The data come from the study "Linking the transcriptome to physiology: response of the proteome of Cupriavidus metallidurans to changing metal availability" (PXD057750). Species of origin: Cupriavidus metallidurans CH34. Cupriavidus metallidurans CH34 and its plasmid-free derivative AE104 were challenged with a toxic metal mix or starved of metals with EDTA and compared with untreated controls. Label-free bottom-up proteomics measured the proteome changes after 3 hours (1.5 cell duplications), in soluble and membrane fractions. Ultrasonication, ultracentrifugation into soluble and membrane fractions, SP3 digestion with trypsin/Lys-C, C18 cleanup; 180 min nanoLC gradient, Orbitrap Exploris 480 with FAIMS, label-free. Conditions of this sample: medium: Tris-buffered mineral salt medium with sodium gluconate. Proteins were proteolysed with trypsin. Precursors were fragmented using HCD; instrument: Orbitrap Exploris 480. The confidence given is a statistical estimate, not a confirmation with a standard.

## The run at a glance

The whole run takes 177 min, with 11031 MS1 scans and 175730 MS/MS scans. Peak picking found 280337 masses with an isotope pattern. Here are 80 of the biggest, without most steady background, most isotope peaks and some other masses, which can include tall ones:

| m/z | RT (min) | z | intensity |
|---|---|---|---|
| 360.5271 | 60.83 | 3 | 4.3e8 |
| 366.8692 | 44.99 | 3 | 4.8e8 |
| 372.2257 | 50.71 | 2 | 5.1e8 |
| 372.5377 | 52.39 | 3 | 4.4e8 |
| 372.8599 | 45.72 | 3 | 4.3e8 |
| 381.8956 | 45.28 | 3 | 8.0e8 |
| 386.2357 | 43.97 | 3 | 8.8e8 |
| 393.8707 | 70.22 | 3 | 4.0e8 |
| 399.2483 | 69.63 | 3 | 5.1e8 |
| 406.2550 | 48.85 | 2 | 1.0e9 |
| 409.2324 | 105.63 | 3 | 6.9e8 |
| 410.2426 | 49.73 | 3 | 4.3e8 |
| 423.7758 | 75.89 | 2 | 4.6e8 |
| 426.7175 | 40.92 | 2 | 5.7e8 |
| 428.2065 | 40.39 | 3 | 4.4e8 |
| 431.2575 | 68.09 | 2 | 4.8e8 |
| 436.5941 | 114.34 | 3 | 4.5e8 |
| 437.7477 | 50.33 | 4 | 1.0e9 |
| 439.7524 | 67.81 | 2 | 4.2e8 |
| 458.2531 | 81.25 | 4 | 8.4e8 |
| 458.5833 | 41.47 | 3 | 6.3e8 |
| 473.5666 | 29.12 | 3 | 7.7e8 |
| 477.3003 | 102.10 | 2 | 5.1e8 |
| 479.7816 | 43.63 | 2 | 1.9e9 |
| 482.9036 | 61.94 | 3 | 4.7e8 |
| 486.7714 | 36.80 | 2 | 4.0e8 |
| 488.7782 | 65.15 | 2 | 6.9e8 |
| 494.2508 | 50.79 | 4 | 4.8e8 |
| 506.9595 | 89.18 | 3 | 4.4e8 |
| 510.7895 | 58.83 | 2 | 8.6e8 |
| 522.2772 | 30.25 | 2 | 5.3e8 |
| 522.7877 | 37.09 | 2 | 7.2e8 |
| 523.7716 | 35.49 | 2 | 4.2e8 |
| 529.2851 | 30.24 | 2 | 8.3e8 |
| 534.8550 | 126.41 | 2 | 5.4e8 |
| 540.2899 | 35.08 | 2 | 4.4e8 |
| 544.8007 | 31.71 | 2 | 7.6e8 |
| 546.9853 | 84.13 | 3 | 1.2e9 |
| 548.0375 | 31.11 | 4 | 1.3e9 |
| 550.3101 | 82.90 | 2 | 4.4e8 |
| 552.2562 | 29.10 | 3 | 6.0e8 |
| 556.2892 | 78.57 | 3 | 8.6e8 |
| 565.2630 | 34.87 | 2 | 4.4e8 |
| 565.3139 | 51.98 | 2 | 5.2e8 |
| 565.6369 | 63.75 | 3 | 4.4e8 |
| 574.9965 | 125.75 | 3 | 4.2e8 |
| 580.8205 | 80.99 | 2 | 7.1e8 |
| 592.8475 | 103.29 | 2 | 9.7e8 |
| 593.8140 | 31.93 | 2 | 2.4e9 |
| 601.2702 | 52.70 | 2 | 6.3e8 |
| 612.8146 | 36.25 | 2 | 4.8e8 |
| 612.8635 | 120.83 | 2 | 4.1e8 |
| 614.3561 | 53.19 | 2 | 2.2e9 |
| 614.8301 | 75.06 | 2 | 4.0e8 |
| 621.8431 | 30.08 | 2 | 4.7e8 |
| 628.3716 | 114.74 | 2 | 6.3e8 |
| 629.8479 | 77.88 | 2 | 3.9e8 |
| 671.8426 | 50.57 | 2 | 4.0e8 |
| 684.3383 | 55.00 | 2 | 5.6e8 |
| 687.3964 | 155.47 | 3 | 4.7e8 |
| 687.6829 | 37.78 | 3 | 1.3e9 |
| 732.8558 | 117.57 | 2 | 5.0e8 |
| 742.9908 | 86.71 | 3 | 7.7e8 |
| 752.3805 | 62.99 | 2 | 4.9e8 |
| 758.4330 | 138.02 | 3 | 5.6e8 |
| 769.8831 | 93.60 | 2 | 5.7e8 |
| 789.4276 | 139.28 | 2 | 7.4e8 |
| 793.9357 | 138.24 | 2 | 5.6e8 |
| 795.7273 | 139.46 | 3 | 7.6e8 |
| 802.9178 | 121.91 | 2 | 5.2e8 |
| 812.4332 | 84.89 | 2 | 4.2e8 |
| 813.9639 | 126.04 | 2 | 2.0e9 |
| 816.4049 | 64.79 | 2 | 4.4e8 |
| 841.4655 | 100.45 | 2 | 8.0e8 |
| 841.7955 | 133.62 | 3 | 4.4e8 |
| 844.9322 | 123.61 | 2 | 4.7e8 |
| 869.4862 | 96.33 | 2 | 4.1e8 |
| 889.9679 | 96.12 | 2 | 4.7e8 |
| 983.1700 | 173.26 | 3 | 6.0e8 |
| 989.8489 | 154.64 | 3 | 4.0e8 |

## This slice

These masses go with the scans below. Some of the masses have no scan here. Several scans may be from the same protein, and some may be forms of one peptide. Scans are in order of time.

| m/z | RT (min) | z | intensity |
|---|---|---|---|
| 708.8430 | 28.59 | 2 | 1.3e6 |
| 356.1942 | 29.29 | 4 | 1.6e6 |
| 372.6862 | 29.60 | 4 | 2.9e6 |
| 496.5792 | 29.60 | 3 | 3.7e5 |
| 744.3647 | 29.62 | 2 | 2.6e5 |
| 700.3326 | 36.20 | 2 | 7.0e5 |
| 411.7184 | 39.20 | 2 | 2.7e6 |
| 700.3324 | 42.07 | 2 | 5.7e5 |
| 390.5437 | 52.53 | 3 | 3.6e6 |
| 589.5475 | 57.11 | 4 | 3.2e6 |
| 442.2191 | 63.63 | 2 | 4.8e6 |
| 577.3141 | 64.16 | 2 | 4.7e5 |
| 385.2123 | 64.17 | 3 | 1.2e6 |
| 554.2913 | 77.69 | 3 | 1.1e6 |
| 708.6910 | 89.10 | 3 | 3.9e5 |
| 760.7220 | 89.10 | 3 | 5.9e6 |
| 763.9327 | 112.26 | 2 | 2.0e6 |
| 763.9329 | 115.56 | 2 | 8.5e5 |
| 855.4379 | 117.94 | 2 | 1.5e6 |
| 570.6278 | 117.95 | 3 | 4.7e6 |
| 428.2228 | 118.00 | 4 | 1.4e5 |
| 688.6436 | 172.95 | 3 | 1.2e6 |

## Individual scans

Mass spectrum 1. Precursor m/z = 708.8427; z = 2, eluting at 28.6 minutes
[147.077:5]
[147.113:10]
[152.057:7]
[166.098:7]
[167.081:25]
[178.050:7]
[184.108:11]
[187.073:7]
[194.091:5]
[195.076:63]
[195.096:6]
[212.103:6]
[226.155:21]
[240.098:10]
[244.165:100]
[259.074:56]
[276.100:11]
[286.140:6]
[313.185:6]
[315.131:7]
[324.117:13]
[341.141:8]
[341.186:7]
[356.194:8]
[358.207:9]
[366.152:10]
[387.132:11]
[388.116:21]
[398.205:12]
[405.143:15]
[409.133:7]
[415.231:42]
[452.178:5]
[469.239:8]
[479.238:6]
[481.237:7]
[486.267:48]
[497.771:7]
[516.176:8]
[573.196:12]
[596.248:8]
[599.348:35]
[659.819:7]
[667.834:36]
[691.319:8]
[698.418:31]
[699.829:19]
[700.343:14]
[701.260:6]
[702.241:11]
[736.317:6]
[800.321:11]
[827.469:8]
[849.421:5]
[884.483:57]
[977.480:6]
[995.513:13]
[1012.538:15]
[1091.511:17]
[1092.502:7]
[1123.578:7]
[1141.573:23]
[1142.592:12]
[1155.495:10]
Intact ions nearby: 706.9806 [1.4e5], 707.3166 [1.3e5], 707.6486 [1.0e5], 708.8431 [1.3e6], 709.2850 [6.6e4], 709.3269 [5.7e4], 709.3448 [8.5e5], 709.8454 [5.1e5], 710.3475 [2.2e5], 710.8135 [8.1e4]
Top hit: QM[Oxidation]EQGEVLAGNPK, 99%
Fragment matches:
| m/z | ion |
|---|---|
| 244.165 | y2 |
| 884.483 | y9 |
| 259.074 | b2-NH3 |
| 486.267 | y5 |
| 415.231 | y4 |
| 599.348 | y6 |
| 698.418 | y7 |
| 1141.573 | y11 |
| 226.155 | y2-H2O |
| 388.116 | b3-NH3 |
| 699.829 | prec-H2O^2 |
| 405.143 | b3 |
| 1012.538 | y10 |
| 995.513 | y10-NH3 |
| 398.205 | y4-NH3 |
| 573.196 | b5-NH3 |
| 702.241 | b6-NH3 |
| 387.132 | b3-H2O |
| 276.100 | b2 |
| 800.321 | b7-H2O |
| 147.113 | y1 |
| 1155.495 | b11-H2O |
| 358.207 | y3 |
| 827.469 | y8 |
| 469.239 | y5-NH3 |
| 516.176 | b4-NH3 |
| 356.194 | internal LAGN |
| 315.131 | internal EQG |
| 497.771 | y10-H2O^2 |
| 1123.578 | y11-H2O |
| 341.186 | y3-NH3 |
| 187.073 | internal GE |
| 212.103 | b2-CH4SO |
| 701.260 | b6-H2O |
| 286.140 | internal GEV |

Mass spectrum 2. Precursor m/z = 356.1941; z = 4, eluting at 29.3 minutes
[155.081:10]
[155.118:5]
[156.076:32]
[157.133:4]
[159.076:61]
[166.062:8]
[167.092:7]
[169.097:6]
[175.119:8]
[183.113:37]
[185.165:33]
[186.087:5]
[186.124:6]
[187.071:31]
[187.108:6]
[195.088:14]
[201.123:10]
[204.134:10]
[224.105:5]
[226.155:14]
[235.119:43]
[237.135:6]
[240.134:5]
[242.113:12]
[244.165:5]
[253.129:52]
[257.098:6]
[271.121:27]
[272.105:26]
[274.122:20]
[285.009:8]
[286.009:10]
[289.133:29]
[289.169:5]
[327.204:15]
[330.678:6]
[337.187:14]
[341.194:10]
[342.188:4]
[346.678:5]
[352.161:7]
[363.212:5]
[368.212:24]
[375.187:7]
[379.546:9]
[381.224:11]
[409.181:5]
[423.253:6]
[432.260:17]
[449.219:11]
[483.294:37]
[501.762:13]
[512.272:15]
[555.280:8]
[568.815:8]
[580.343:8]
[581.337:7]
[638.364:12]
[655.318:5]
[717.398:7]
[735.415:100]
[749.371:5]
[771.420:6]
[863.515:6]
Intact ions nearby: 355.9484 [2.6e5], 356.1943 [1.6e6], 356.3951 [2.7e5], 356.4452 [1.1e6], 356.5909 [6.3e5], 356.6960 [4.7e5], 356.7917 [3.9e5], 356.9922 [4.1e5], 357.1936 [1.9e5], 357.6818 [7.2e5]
Top hit: no confident match

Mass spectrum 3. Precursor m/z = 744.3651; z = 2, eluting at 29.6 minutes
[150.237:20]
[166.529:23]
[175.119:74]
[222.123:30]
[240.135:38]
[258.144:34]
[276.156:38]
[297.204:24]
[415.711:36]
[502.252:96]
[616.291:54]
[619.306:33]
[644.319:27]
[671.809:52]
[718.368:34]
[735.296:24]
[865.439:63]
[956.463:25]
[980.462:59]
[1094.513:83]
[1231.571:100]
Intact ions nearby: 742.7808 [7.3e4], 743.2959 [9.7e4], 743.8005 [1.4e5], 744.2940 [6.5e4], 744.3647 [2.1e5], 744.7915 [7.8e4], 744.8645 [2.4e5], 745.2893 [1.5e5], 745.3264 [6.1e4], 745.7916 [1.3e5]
Top hit: KQHNDFVTEVDR, 99%
Fragment matches:
| m/z | ion |
|---|---|
| 1231.571 | y10 |
| 1094.513 | y9 |
| 175.119 | y1 |
| 865.439 | y7 |
| 980.462 | y8 |
| 616.291 | y10^2 |
| 671.809 | y11-NH3^2 |
| 240.135 | b2-NH3 |
| 718.368 | y6 |
| 619.306 | y5 |

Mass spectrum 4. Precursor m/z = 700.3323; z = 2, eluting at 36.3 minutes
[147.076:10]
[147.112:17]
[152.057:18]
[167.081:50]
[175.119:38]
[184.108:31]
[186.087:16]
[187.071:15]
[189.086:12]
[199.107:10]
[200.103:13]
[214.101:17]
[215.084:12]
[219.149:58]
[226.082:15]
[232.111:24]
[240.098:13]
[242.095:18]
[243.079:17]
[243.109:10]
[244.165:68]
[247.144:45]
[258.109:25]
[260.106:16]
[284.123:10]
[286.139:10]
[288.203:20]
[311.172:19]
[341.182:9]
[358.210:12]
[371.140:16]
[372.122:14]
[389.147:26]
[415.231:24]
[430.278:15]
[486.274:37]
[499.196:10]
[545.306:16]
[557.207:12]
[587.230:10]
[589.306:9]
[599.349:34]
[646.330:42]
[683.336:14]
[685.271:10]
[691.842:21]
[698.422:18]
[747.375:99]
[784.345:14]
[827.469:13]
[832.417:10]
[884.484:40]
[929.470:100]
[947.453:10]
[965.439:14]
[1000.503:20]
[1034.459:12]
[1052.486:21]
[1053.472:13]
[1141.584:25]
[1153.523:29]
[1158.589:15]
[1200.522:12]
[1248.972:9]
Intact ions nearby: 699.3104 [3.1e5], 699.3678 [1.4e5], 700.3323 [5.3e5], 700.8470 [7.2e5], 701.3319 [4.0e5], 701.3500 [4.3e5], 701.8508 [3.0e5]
Relative to scan 1, this peptide measures about 17.02 Da lighter. Recurring here: that scan's y3, y4, y5, y6, y7, y8, y9 and y11.
Top hit: [Gln->pyro-Glu]-QM[Oxidation]EQGEVLAGNPK, 99%
Fragment matches:
| m/z | ion |
|---|---|
| 244.165 | y2 |
| 884.484 | y9 |
| 486.274 | y5 |
| 599.349 | y6 |
| 1141.584 | y11 |
| 415.231 | y4 |
| 698.422 | y7 |
| 147.112 | y1 |
| 827.469 | y8 |
| 358.210 | y3 |
| 286.139 | internal GEV |
| 243.109 | internal AGN |
| 341.182 | y3-NH3 |

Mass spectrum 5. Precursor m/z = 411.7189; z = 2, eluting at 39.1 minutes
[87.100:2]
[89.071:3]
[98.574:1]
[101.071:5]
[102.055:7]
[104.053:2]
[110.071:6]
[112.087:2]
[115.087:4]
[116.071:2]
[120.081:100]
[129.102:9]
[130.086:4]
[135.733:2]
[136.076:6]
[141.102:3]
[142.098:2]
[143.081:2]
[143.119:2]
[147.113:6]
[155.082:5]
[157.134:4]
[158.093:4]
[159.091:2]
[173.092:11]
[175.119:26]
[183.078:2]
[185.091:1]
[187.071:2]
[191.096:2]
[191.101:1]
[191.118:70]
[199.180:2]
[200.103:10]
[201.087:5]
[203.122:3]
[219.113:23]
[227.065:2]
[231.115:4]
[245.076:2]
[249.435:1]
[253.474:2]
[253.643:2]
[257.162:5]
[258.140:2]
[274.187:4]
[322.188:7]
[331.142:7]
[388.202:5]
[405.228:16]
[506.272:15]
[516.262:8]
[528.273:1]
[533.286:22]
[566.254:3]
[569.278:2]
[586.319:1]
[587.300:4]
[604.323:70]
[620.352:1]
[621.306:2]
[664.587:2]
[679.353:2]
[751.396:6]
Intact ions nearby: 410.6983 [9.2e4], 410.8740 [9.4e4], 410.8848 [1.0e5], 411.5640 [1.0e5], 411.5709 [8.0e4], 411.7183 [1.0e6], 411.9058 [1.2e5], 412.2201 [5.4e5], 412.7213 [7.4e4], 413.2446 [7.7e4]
Top hit: AFAQMVR, 99%
Fragment matches:
| m/z | ion |
|---|---|
| 120.081 | imm F |
| 191.118 | a2 |
| 604.323 | y5 |
| 175.119 | y1 |
| 219.113 | b2 |
| 533.286 | y4 |
| 405.228 | y3 |
| 200.103 | internal AQ |
| 516.262 | y4-NH3 |
| 331.142 | internal AQM |
| 751.396 | y6 |
| 101.071 | imm Q |
| 257.162 | y2-NH3 |
| 388.202 | y3-NH3 |
| 231.115 | internal MV |
| 158.093 | y1-NH3 |
| 587.300 | y5-NH3 |
| 274.187 | y2 |
| 203.122 | internal MV-CO |
| 104.053 | imm M |
| 112.087 | imm R-NH3 |

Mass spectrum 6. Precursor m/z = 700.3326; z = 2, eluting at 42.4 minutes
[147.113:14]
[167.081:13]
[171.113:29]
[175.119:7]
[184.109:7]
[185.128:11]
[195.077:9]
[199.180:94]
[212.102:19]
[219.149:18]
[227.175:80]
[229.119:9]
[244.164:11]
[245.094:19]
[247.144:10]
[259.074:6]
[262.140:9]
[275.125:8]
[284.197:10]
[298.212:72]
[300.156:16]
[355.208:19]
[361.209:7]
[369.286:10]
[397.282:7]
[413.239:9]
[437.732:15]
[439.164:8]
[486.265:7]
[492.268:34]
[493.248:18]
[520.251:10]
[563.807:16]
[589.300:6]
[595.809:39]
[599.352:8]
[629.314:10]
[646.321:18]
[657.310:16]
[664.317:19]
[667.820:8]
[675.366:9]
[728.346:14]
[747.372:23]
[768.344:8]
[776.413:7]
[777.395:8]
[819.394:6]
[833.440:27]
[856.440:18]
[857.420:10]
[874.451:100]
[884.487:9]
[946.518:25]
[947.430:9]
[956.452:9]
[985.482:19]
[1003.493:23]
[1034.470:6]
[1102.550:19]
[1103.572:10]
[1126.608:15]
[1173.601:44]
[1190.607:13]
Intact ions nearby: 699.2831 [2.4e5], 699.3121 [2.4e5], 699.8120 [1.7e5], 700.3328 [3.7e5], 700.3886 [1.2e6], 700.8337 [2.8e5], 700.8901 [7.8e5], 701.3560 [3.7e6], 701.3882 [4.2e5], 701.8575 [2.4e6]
The same precursor as scan 4, but 6 min later. The peaks in common include scan 4's y1, y2, y5, y6 and y9.
Top hit: [Gln->pyro-Glu]-QM[Oxidation]EQGEVLAGNPK, 90%
Fragment matches:
| m/z | ion |
|---|---|
| 147.113 | y1 |
| 244.164 | y2 |
| 195.077 | b2-CH4SO |
| 884.487 | y9 |
| 599.352 | y6 |
| 486.265 | y5 |
| 259.074 | b2 |

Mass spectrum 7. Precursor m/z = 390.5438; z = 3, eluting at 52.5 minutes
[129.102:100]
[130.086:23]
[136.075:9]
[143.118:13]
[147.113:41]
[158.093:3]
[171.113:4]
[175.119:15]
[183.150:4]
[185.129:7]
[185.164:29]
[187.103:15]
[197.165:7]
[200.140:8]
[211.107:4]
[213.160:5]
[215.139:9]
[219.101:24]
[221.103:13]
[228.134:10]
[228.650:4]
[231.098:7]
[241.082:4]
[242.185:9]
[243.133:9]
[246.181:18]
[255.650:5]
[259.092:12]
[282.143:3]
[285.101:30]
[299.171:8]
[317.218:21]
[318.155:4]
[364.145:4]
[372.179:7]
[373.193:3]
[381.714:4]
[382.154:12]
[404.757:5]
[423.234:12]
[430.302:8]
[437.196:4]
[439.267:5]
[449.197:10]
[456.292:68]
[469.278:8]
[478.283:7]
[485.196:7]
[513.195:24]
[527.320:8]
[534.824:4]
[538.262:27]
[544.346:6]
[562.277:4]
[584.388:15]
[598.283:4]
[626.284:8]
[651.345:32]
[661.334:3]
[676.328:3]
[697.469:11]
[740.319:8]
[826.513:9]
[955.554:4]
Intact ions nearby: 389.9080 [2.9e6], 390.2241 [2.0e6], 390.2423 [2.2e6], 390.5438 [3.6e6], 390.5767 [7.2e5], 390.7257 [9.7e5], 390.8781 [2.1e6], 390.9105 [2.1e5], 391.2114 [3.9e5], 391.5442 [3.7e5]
Top hit: M[Oxidation]HPMLNIAVK, 99%
Fragment matches:
| m/z | ion |
|---|---|
| 129.102 | y1-H2O |
| 147.113 | y1 |
| 285.101 | b2 |
| 513.195 | b4 |
| 130.086 | y1-NH3 |
| 317.218 | y3 |
| 246.181 | y2 |
| 221.103 | b2-CH4SO |
| 382.154 | b3 |
| 449.197 | b4-CH4SO |
| 626.284 | b5 |
| 527.320 | y5-NH3 |
| 740.319 | b6 |
| 430.302 | y4 |
| 299.171 | internal NIA |
| 485.196 | a4 |
| 544.346 | y5 |
| 364.145 | b3-H2O |
| 562.277 | b5-CH4SO |
| 598.283 | a5 |
| 318.155 | b3-CH4SO |
| 676.328 | b6-CH4SO |
Probable second peptide in the scan: VIEELKPLAR, 3+, precursor 389.91. Ions: y1 175.119, b2 213.160, y4 456.292, y5 584.388, y6 697.469, y7 826.513, y8 955.554

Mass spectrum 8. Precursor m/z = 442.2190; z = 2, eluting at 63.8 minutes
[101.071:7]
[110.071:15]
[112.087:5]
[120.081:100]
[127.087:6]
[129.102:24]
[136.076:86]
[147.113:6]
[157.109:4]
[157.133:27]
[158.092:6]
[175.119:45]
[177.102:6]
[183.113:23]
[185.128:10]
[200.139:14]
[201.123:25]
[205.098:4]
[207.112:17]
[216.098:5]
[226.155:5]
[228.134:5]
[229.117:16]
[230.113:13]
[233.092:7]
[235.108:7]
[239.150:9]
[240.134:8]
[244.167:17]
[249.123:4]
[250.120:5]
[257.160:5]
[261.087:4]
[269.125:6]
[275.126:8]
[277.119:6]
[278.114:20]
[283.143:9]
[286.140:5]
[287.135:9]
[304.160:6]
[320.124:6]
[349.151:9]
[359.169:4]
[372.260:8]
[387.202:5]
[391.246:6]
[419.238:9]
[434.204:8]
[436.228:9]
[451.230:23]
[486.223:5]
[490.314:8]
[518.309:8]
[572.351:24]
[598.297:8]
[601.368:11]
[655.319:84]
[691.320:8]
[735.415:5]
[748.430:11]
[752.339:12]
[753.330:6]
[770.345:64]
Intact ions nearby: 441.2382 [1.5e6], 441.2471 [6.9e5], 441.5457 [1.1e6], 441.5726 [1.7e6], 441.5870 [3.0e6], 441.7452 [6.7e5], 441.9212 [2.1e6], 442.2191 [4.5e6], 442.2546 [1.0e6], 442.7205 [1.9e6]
Top hit: LDGFFER, 99%
Fragment matches:
| m/z | ion |
|---|---|
| 120.081 | imm F |
| 655.319 | y5 |
| 770.345 | y6 |
| 175.119 | y1 |
| 201.123 | a2 |
| 451.230 | y3 |
| 229.117 | b2 |
| 752.339 | y6-H2O |
| 287.135 | y2-NH3 |
| 598.297 | y4 |
| 434.204 | y3-NH3 |
| 177.102 | internal GF-CO |
| 158.092 | y1-NH3 |
| 320.124 | internal DGF |
| 304.160 | y2 |
| 277.119 | internal FE |
| 112.087 | imm R-NH3 |
| 286.140 | b3 |
| 249.123 | internal FE-CO |
| 205.098 | internal GF |
| 157.109 | y1-H2O |

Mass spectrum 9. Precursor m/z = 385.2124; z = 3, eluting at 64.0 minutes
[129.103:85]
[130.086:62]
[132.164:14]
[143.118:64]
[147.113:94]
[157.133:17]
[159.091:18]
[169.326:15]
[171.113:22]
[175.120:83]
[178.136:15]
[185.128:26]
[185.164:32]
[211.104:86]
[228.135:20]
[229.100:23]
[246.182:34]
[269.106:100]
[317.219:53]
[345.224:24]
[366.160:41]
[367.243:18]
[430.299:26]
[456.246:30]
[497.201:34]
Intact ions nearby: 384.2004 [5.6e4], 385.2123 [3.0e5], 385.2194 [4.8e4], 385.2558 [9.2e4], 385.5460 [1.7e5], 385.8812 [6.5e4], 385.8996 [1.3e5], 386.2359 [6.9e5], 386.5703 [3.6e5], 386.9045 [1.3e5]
Against scan 7, the neutral mass is about 15.99 Da lighter. The peaks in common include that scan's y1, y2, y3 and y4. Moved by the same mass: scan 7's b2 to 269.106, b3 to 366.160, b4 to 497.201.
Top hit: MHPMLNIAVK, 99%
Fragment matches:
| m/z | ion |
|---|---|
| 269.106 | b2 |
| 147.113 | y1 |
| 129.103 | y1-H2O |
| 143.118 | internal AV-CO |
| 130.086 | y1-NH3 |
| 317.219 | y3 |
| 366.160 | b3 |
| 246.182 | y2 |
| 497.201 | b4 |
| 430.299 | y4 |
| 185.128 | internal IA |
| 229.100 | internal PM |
| 171.113 | internal AV |
| 228.135 | internal LN |
| 157.133 | internal IA-CO |

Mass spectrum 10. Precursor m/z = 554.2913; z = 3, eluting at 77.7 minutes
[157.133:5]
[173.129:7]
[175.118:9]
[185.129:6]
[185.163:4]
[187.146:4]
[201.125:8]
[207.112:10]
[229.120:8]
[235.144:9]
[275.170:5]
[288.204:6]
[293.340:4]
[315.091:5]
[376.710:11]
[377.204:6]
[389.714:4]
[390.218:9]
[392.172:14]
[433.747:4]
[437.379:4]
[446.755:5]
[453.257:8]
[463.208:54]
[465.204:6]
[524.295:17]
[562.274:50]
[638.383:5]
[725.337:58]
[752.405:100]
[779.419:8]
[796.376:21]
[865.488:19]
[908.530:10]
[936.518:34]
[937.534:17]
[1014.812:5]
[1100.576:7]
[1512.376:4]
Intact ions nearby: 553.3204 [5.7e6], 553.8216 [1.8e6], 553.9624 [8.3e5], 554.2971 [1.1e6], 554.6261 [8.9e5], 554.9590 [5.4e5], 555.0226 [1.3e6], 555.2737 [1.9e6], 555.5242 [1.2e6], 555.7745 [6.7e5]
Top hit: RPGAAALDLAYVAC[Carbamidomethyl]GR, 99%
Fragment matches:
| m/z | ion |
|---|---|
| 752.405 | b8 |
| 725.337 | y6 |
| 463.208 | y4 |
| 562.274 | y5 |
| 936.518 | b10 |
| 796.376 | y7 |
| 865.488 | b9 |
| 524.295 | b6 |
| 392.172 | y3 |
| 376.710 | b8^2 |
| 908.530 | a10 |
| 175.118 | y1 |
| 453.257 | b5 |
| 229.120 | internal LD |
| 201.125 | internal LD-CO |
| 185.129 | internal AL |
| 157.133 | internal AL-CO |

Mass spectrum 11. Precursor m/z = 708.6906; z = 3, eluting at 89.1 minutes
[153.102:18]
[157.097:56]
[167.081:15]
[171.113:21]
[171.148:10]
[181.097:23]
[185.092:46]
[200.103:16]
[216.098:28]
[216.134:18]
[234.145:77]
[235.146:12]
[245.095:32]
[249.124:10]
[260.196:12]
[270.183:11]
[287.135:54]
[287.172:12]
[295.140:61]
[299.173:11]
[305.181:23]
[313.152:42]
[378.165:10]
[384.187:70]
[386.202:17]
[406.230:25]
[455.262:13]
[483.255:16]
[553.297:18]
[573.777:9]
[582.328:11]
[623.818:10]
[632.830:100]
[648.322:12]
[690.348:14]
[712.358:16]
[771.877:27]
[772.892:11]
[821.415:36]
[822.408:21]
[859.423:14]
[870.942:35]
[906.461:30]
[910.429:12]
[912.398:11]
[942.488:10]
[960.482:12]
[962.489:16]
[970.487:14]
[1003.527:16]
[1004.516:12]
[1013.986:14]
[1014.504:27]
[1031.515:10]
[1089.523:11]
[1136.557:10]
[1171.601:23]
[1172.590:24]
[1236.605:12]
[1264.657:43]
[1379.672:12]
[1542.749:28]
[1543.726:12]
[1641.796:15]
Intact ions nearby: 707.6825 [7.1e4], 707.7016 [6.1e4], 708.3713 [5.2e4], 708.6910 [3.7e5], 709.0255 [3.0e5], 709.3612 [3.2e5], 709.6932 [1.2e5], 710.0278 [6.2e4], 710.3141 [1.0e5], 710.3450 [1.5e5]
Top hit: PSQAVVYDPTRDELFTASK, 99%
Fragment matches:
| m/z | ion |
|---|---|
| 632.830 | y11^2 |
| 234.145 | y2 |
| 384.187 | b4 |
| 295.140 | b3-H2O |
| 157.097 | a2 |
| 287.135 | internal SQA |
| 185.092 | b2 |
| 1264.657 | y11 |
| 313.152 | b3 |
| 821.415 | y14^2 |
| 870.942 | y15^2 |
| 906.461 | y16^2 |
| 216.098 | internal SQ |
| 1542.749 | y13 |
| 771.877 | y13^2 |
| 406.230 | y4 |
| 305.181 | y3 |
| 171.113 | internal AV |
| 216.134 | y2-H2O |
| 553.297 | y5 |
| 386.202 | internal SQAV |
| 483.255 | b5 |
| 712.358 | internal PTRDEL |
| 200.103 | internal QA |
| 1641.796 | y14 |
| 167.081 | b2-H2O |
| 970.487 | y17^2 |
| 690.348 | y12^2 |
| 455.262 | a5 |
| 287.172 | y3-H2O |
| 1379.672 | y12 |
| 270.183 | internal AVV |
| 299.173 | internal QAV |
| 582.328 | b6 |
| 623.818 | y11-H2O^2 |
| 249.124 | internal FT |
| 378.165 | internal VYD |

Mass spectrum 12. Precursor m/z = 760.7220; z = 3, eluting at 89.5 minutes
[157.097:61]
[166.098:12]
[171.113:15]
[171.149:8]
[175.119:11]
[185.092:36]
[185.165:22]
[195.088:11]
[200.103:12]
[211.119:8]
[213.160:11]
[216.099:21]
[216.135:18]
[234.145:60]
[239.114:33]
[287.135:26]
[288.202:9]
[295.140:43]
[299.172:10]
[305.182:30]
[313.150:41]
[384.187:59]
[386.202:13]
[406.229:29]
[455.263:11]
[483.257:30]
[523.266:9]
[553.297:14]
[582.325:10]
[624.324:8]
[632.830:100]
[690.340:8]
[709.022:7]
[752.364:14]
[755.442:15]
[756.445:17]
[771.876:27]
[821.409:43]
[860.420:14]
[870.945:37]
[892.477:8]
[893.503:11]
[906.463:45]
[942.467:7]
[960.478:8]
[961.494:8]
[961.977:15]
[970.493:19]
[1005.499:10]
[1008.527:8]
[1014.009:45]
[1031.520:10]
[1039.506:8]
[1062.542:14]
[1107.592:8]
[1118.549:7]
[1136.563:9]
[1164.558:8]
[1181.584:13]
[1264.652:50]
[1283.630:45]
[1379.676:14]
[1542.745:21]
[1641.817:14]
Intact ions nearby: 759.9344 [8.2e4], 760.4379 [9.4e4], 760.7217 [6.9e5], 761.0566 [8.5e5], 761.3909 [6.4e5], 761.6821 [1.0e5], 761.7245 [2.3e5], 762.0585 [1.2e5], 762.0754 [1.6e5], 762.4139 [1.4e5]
Relative to scan 11, the neutral mass is about 156.09 Da heavier. The two peak together, so the shorter may have broken off the longer in the ion source. The peaks in common include that scan's y12^2, y13, y13^2, y14, y14^2, y15^2, y16^2 and y17^2.
Top hit: GVPSQAVVYDPTRDELFTASK, 99%
Fragment matches:
| m/z | ion |
|---|---|
| 632.830 | y11^2 |
| 157.097 | b2 |
| 234.145 | y2 |
| 384.187 | internal PSQA |
| 1264.652 | y11 |
| 906.463 | y16^2 |
| 1014.009 | y18^2 |
| 821.409 | y14^2 |
| 295.140 | internal PSQ-H2O |
| 313.150 | internal PSQ |
| 870.945 | y15^2 |
| 185.092 | internal PS |
| 305.182 | y3 |
| 483.257 | internal PSQAV |
| 406.229 | y4 |
| 771.876 | y13^2 |
| 287.135 | internal SQA |
| 216.099 | internal SQ |
| 1542.745 | y13 |
| 970.493 | y17^2 |
| 216.135 | y2-H2O |
| 171.113 | internal AV |
| 961.977 | y17-NH3^2 |
| 1641.817 | y14 |
| 553.297 | y5 |
| 1062.542 | y19^2 |
| 1379.676 | y12 |
| 386.202 | internal SQAV |
| 200.103 | internal QA |
| 299.172 | internal QAV |
| 582.325 | internal PSQAVV |
| 1005.499 | y18-NH3^2 |
| 961.494 | y17-H2O^2 |
| 690.340 | y12^2 |

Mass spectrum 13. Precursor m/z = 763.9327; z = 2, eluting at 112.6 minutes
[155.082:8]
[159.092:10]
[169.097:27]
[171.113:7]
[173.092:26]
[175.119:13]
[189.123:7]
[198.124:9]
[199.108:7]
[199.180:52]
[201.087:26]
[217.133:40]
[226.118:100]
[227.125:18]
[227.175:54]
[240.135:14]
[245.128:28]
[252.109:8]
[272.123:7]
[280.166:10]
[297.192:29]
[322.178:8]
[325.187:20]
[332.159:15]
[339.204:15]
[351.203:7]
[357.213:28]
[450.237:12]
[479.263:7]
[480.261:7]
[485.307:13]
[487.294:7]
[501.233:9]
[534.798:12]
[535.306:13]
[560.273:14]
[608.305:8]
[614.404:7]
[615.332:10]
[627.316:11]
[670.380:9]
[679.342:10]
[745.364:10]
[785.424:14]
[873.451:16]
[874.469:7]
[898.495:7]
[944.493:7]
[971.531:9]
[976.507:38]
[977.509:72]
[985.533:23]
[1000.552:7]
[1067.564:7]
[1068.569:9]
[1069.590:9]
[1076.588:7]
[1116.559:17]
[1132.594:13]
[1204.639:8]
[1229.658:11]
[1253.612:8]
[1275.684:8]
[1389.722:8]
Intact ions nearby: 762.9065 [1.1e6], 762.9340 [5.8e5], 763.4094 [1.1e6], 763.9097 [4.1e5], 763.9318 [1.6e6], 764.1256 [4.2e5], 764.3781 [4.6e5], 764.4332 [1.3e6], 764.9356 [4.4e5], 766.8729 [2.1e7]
Top hit: LLAPFSLDNAKPAAV, 99%
Fragment matches:
| m/z | ion |
|---|---|
| 227.175 | b2 |
| 199.180 | a2 |
| 297.192 | internal AKP |
| 357.213 | y4 |
| 985.533 | y10 |
| 339.204 | y4-H2O |
| 332.159 | internal PFS |
| 560.273 | internal PFSLD |
| 240.135 | internal PAA |
| 785.424 | y8 |
| 1132.594 | y11 |
| 485.307 | y5 |
| 1229.658 | y12 |
| 615.332 | y12^2 |
| 971.531 | b9 |
| 670.380 | y7 |
| 898.495 | y9 |
| 189.123 | y2 |
| 171.113 | y2-H2O |

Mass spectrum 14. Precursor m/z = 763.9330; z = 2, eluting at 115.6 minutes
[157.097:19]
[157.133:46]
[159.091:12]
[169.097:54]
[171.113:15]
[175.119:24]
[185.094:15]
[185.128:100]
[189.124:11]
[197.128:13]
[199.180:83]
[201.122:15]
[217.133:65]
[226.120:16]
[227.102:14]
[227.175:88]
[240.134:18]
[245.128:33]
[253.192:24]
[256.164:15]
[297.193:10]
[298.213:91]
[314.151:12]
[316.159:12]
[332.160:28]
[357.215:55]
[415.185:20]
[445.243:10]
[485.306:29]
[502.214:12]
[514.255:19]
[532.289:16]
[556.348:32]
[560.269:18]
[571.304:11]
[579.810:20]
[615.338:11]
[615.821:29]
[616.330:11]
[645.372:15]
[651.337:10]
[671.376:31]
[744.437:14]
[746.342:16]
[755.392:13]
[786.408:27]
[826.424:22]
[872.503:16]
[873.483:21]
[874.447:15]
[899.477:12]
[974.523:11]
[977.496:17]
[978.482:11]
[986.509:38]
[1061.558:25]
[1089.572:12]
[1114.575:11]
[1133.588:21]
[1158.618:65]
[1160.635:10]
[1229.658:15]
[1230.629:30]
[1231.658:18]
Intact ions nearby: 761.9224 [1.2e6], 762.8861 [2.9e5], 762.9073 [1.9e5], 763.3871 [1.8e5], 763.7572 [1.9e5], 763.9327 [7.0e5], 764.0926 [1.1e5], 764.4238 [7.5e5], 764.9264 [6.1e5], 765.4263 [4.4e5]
The same precursor as scan 13, but 3 min later. The peaks in common include scan 13's b2, y2, y4, y5, y12 and y12^2.
Top hit: LLAPFSLDNAKPAAV, 90%
Fragment matches:
| m/z | ion |
|---|---|
| 298.213 | b3 |
| 227.175 | b2 |
| 199.180 | a2 |
| 357.215 | y4 |
| 556.348 | y6 |
| 485.306 | y5 |
| 332.160 | internal PFS |
| 240.134 | internal PAA |
| 171.113 | y2-H2O |
| 1229.658 | y12 |
| 314.151 | internal PFS-H2O |
| 189.124 | y2 |
| 615.338 | y12^2 |
| 445.243 | internal PFSL |
| 297.193 | internal AKP |

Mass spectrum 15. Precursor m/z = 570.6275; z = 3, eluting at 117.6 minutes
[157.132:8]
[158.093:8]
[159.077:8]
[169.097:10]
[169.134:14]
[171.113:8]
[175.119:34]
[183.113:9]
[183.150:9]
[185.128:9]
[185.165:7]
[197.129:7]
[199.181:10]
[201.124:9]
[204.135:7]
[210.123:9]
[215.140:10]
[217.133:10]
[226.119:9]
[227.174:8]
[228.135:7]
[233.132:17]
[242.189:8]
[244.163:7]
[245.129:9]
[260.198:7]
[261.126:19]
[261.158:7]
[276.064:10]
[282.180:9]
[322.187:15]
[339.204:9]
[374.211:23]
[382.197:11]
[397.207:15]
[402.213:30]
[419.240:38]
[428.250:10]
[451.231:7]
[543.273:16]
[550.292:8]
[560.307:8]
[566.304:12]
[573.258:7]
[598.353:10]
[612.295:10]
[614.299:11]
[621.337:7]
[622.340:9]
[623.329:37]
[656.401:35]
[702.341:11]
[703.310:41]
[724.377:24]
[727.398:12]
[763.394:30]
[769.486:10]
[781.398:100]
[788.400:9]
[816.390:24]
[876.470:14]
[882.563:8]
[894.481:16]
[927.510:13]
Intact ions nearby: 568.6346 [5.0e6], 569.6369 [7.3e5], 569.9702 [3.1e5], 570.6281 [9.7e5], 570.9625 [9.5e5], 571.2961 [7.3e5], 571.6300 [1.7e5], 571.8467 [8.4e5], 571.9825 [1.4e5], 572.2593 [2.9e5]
Top hit: DKLADC[Carbamidomethyl]LIGTGFPFR, 99%
Fragment matches:
| m/z | ion |
|---|---|
| 781.398 | y7 |
| 703.310 | b6 |
| 419.240 | y3 |
| 623.329 | y5 |
| 175.119 | y1 |
| 402.213 | y3-NH3 |
| 763.394 | y7-H2O |
| 724.377 | y6 |
| 816.390 | b7 |
| 894.481 | y8 |
| 543.273 | b5 |
| 322.187 | y2 |
| 876.470 | y8-H2O |
| 566.304 | y4 |
| 382.197 | y7-H2O^2 |
| 217.133 | internal FP-CO |
| 428.250 | b4 |
| 276.064 | internal DC[Carbamidomethyl] |
| 199.181 | internal LI-CO |
| 226.119 | b2-H2O |
| 788.400 | a7 |
| 210.123 | y3^2 |
| 339.204 | b3-H2O |
| 245.129 | internal FP |
| 185.128 | internal LA |
| 158.093 | y1-NH3 |
| 157.132 | internal LA-CO |
| 171.113 | internal IG |
| 159.077 | internal GT |
| 227.174 | internal LI |

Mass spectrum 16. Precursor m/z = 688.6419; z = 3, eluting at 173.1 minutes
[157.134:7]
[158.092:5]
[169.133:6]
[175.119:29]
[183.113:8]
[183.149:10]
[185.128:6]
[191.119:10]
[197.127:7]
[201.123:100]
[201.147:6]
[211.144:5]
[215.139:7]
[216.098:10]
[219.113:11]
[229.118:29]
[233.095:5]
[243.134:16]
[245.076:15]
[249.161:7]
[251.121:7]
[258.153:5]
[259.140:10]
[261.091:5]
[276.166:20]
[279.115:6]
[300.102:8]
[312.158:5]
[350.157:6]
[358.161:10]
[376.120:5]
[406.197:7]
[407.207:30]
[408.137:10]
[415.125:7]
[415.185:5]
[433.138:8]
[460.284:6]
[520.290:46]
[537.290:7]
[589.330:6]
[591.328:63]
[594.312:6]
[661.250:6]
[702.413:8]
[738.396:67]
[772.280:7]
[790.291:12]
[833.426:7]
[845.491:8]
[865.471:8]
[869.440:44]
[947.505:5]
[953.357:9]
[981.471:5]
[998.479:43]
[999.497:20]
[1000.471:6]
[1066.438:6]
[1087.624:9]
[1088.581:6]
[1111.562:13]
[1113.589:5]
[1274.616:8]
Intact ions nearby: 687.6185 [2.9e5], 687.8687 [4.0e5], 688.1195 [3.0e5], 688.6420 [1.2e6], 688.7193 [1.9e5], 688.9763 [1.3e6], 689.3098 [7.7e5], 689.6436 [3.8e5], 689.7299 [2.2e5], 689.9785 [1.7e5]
Top hit: DLEGMDEYLEMFALMTR, 99%
Fragment matches:
| m/z | ion |
|---|---|
| 201.123 | a2 |
| 738.396 | y6 |
| 591.328 | y5 |
| 520.290 | y4 |
| 869.440 | y7 |
| 998.479 | y8 |
| 407.207 | y3 |
| 229.118 | b2 |
| 175.119 | y1 |
| 276.166 | y2 |
| 243.134 | internal LE |
| 245.076 | internal DE |
| 1111.562 | y9 |
| 790.291 | b7 |
| 219.113 | internal FA |
| 191.119 | internal FA-CO |
| 408.137 | internal DEY |
| 358.161 | b3 |
| 259.140 | y2-NH3 |
| 953.357 | b8 |
| 433.138 | internal EGMD |
| 1274.616 | y10 |
| 251.121 | internal MF-CO |
| 157.134 | internal AL-CO |
| 215.139 | internal LE-CO |
| 772.280 | b7-H2O |
| 406.197 | internal EYL |
| 1066.438 | b9 |
| 661.250 | b6 |
| 185.128 | internal AL |
| 279.115 | internal MF |
| 158.092 | y1-NH3 |
| 376.120 | internal MDE |
| 233.095 | internal MT |
| 415.185 | b4 |
| 261.091 | internal EM |
| 258.153 | y2-H2O |

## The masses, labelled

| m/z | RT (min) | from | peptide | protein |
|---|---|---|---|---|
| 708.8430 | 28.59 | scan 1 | QM[Oxidation]EQGEVLAGNPK | suhB |
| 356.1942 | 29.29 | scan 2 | unassigned | - |
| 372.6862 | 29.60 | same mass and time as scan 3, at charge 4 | KQHNDFVTEVDR | suhB |
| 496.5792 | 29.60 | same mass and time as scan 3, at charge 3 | KQHNDFVTEVDR | suhB |
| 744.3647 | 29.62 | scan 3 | KQHNDFVTEVDR | suhB |
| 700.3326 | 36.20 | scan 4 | [Gln->pyro-Glu]-QM[Oxidation]EQGEVLAGNPK | suhB |
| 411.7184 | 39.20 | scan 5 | AFAQMVR | suhB |
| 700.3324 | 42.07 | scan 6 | [Gln->pyro-Glu]-QM[Oxidation]EQGEVLAGNPK | suhB |
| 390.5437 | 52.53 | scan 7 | M[Oxidation]HPMLNIAVK | suhB |
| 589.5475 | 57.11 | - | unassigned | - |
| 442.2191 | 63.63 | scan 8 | LDGFFER | suhB |
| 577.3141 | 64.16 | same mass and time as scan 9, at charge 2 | MHPMLNIAVK | suhB |
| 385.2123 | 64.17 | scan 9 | MHPMLNIAVK | suhB |
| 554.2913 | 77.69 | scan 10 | RPGAAALDLAYVAC[Carbamidomethyl]GR | suhB |
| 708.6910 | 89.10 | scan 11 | PSQAVVYDPTRDELFTASK | suhB |
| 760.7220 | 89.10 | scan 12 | GVPSQAVVYDPTRDELFTASK | suhB |
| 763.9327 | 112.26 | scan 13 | LLAPFSLDNAKPAAV | suhB |
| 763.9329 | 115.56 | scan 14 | LLAPFSLDNAKPAAV | suhB |
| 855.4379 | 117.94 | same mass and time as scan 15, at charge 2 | DKLADC[Carbamidomethyl]LIGTGFPFR | suhB |
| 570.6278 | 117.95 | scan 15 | DKLADC[Carbamidomethyl]LIGTGFPFR | suhB |
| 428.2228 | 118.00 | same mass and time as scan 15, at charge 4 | DKLADC[Carbamidomethyl]LIGTGFPFR | suhB |
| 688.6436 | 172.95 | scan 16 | DLEGMDEYLEMFALMTR | suhB |

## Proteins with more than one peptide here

- Scans 1, 3, 4, 5, 6, 7, 8, 9, 10, 11, 12, 13, 14, 15 and 16: 11 peptides of Inositol-1-monophosphatase (suhB, Q1LPG2). These scans cover residues 1-10, 34-45, 112-132, 149-180, 187-209 and 239-273 of its 273 residues.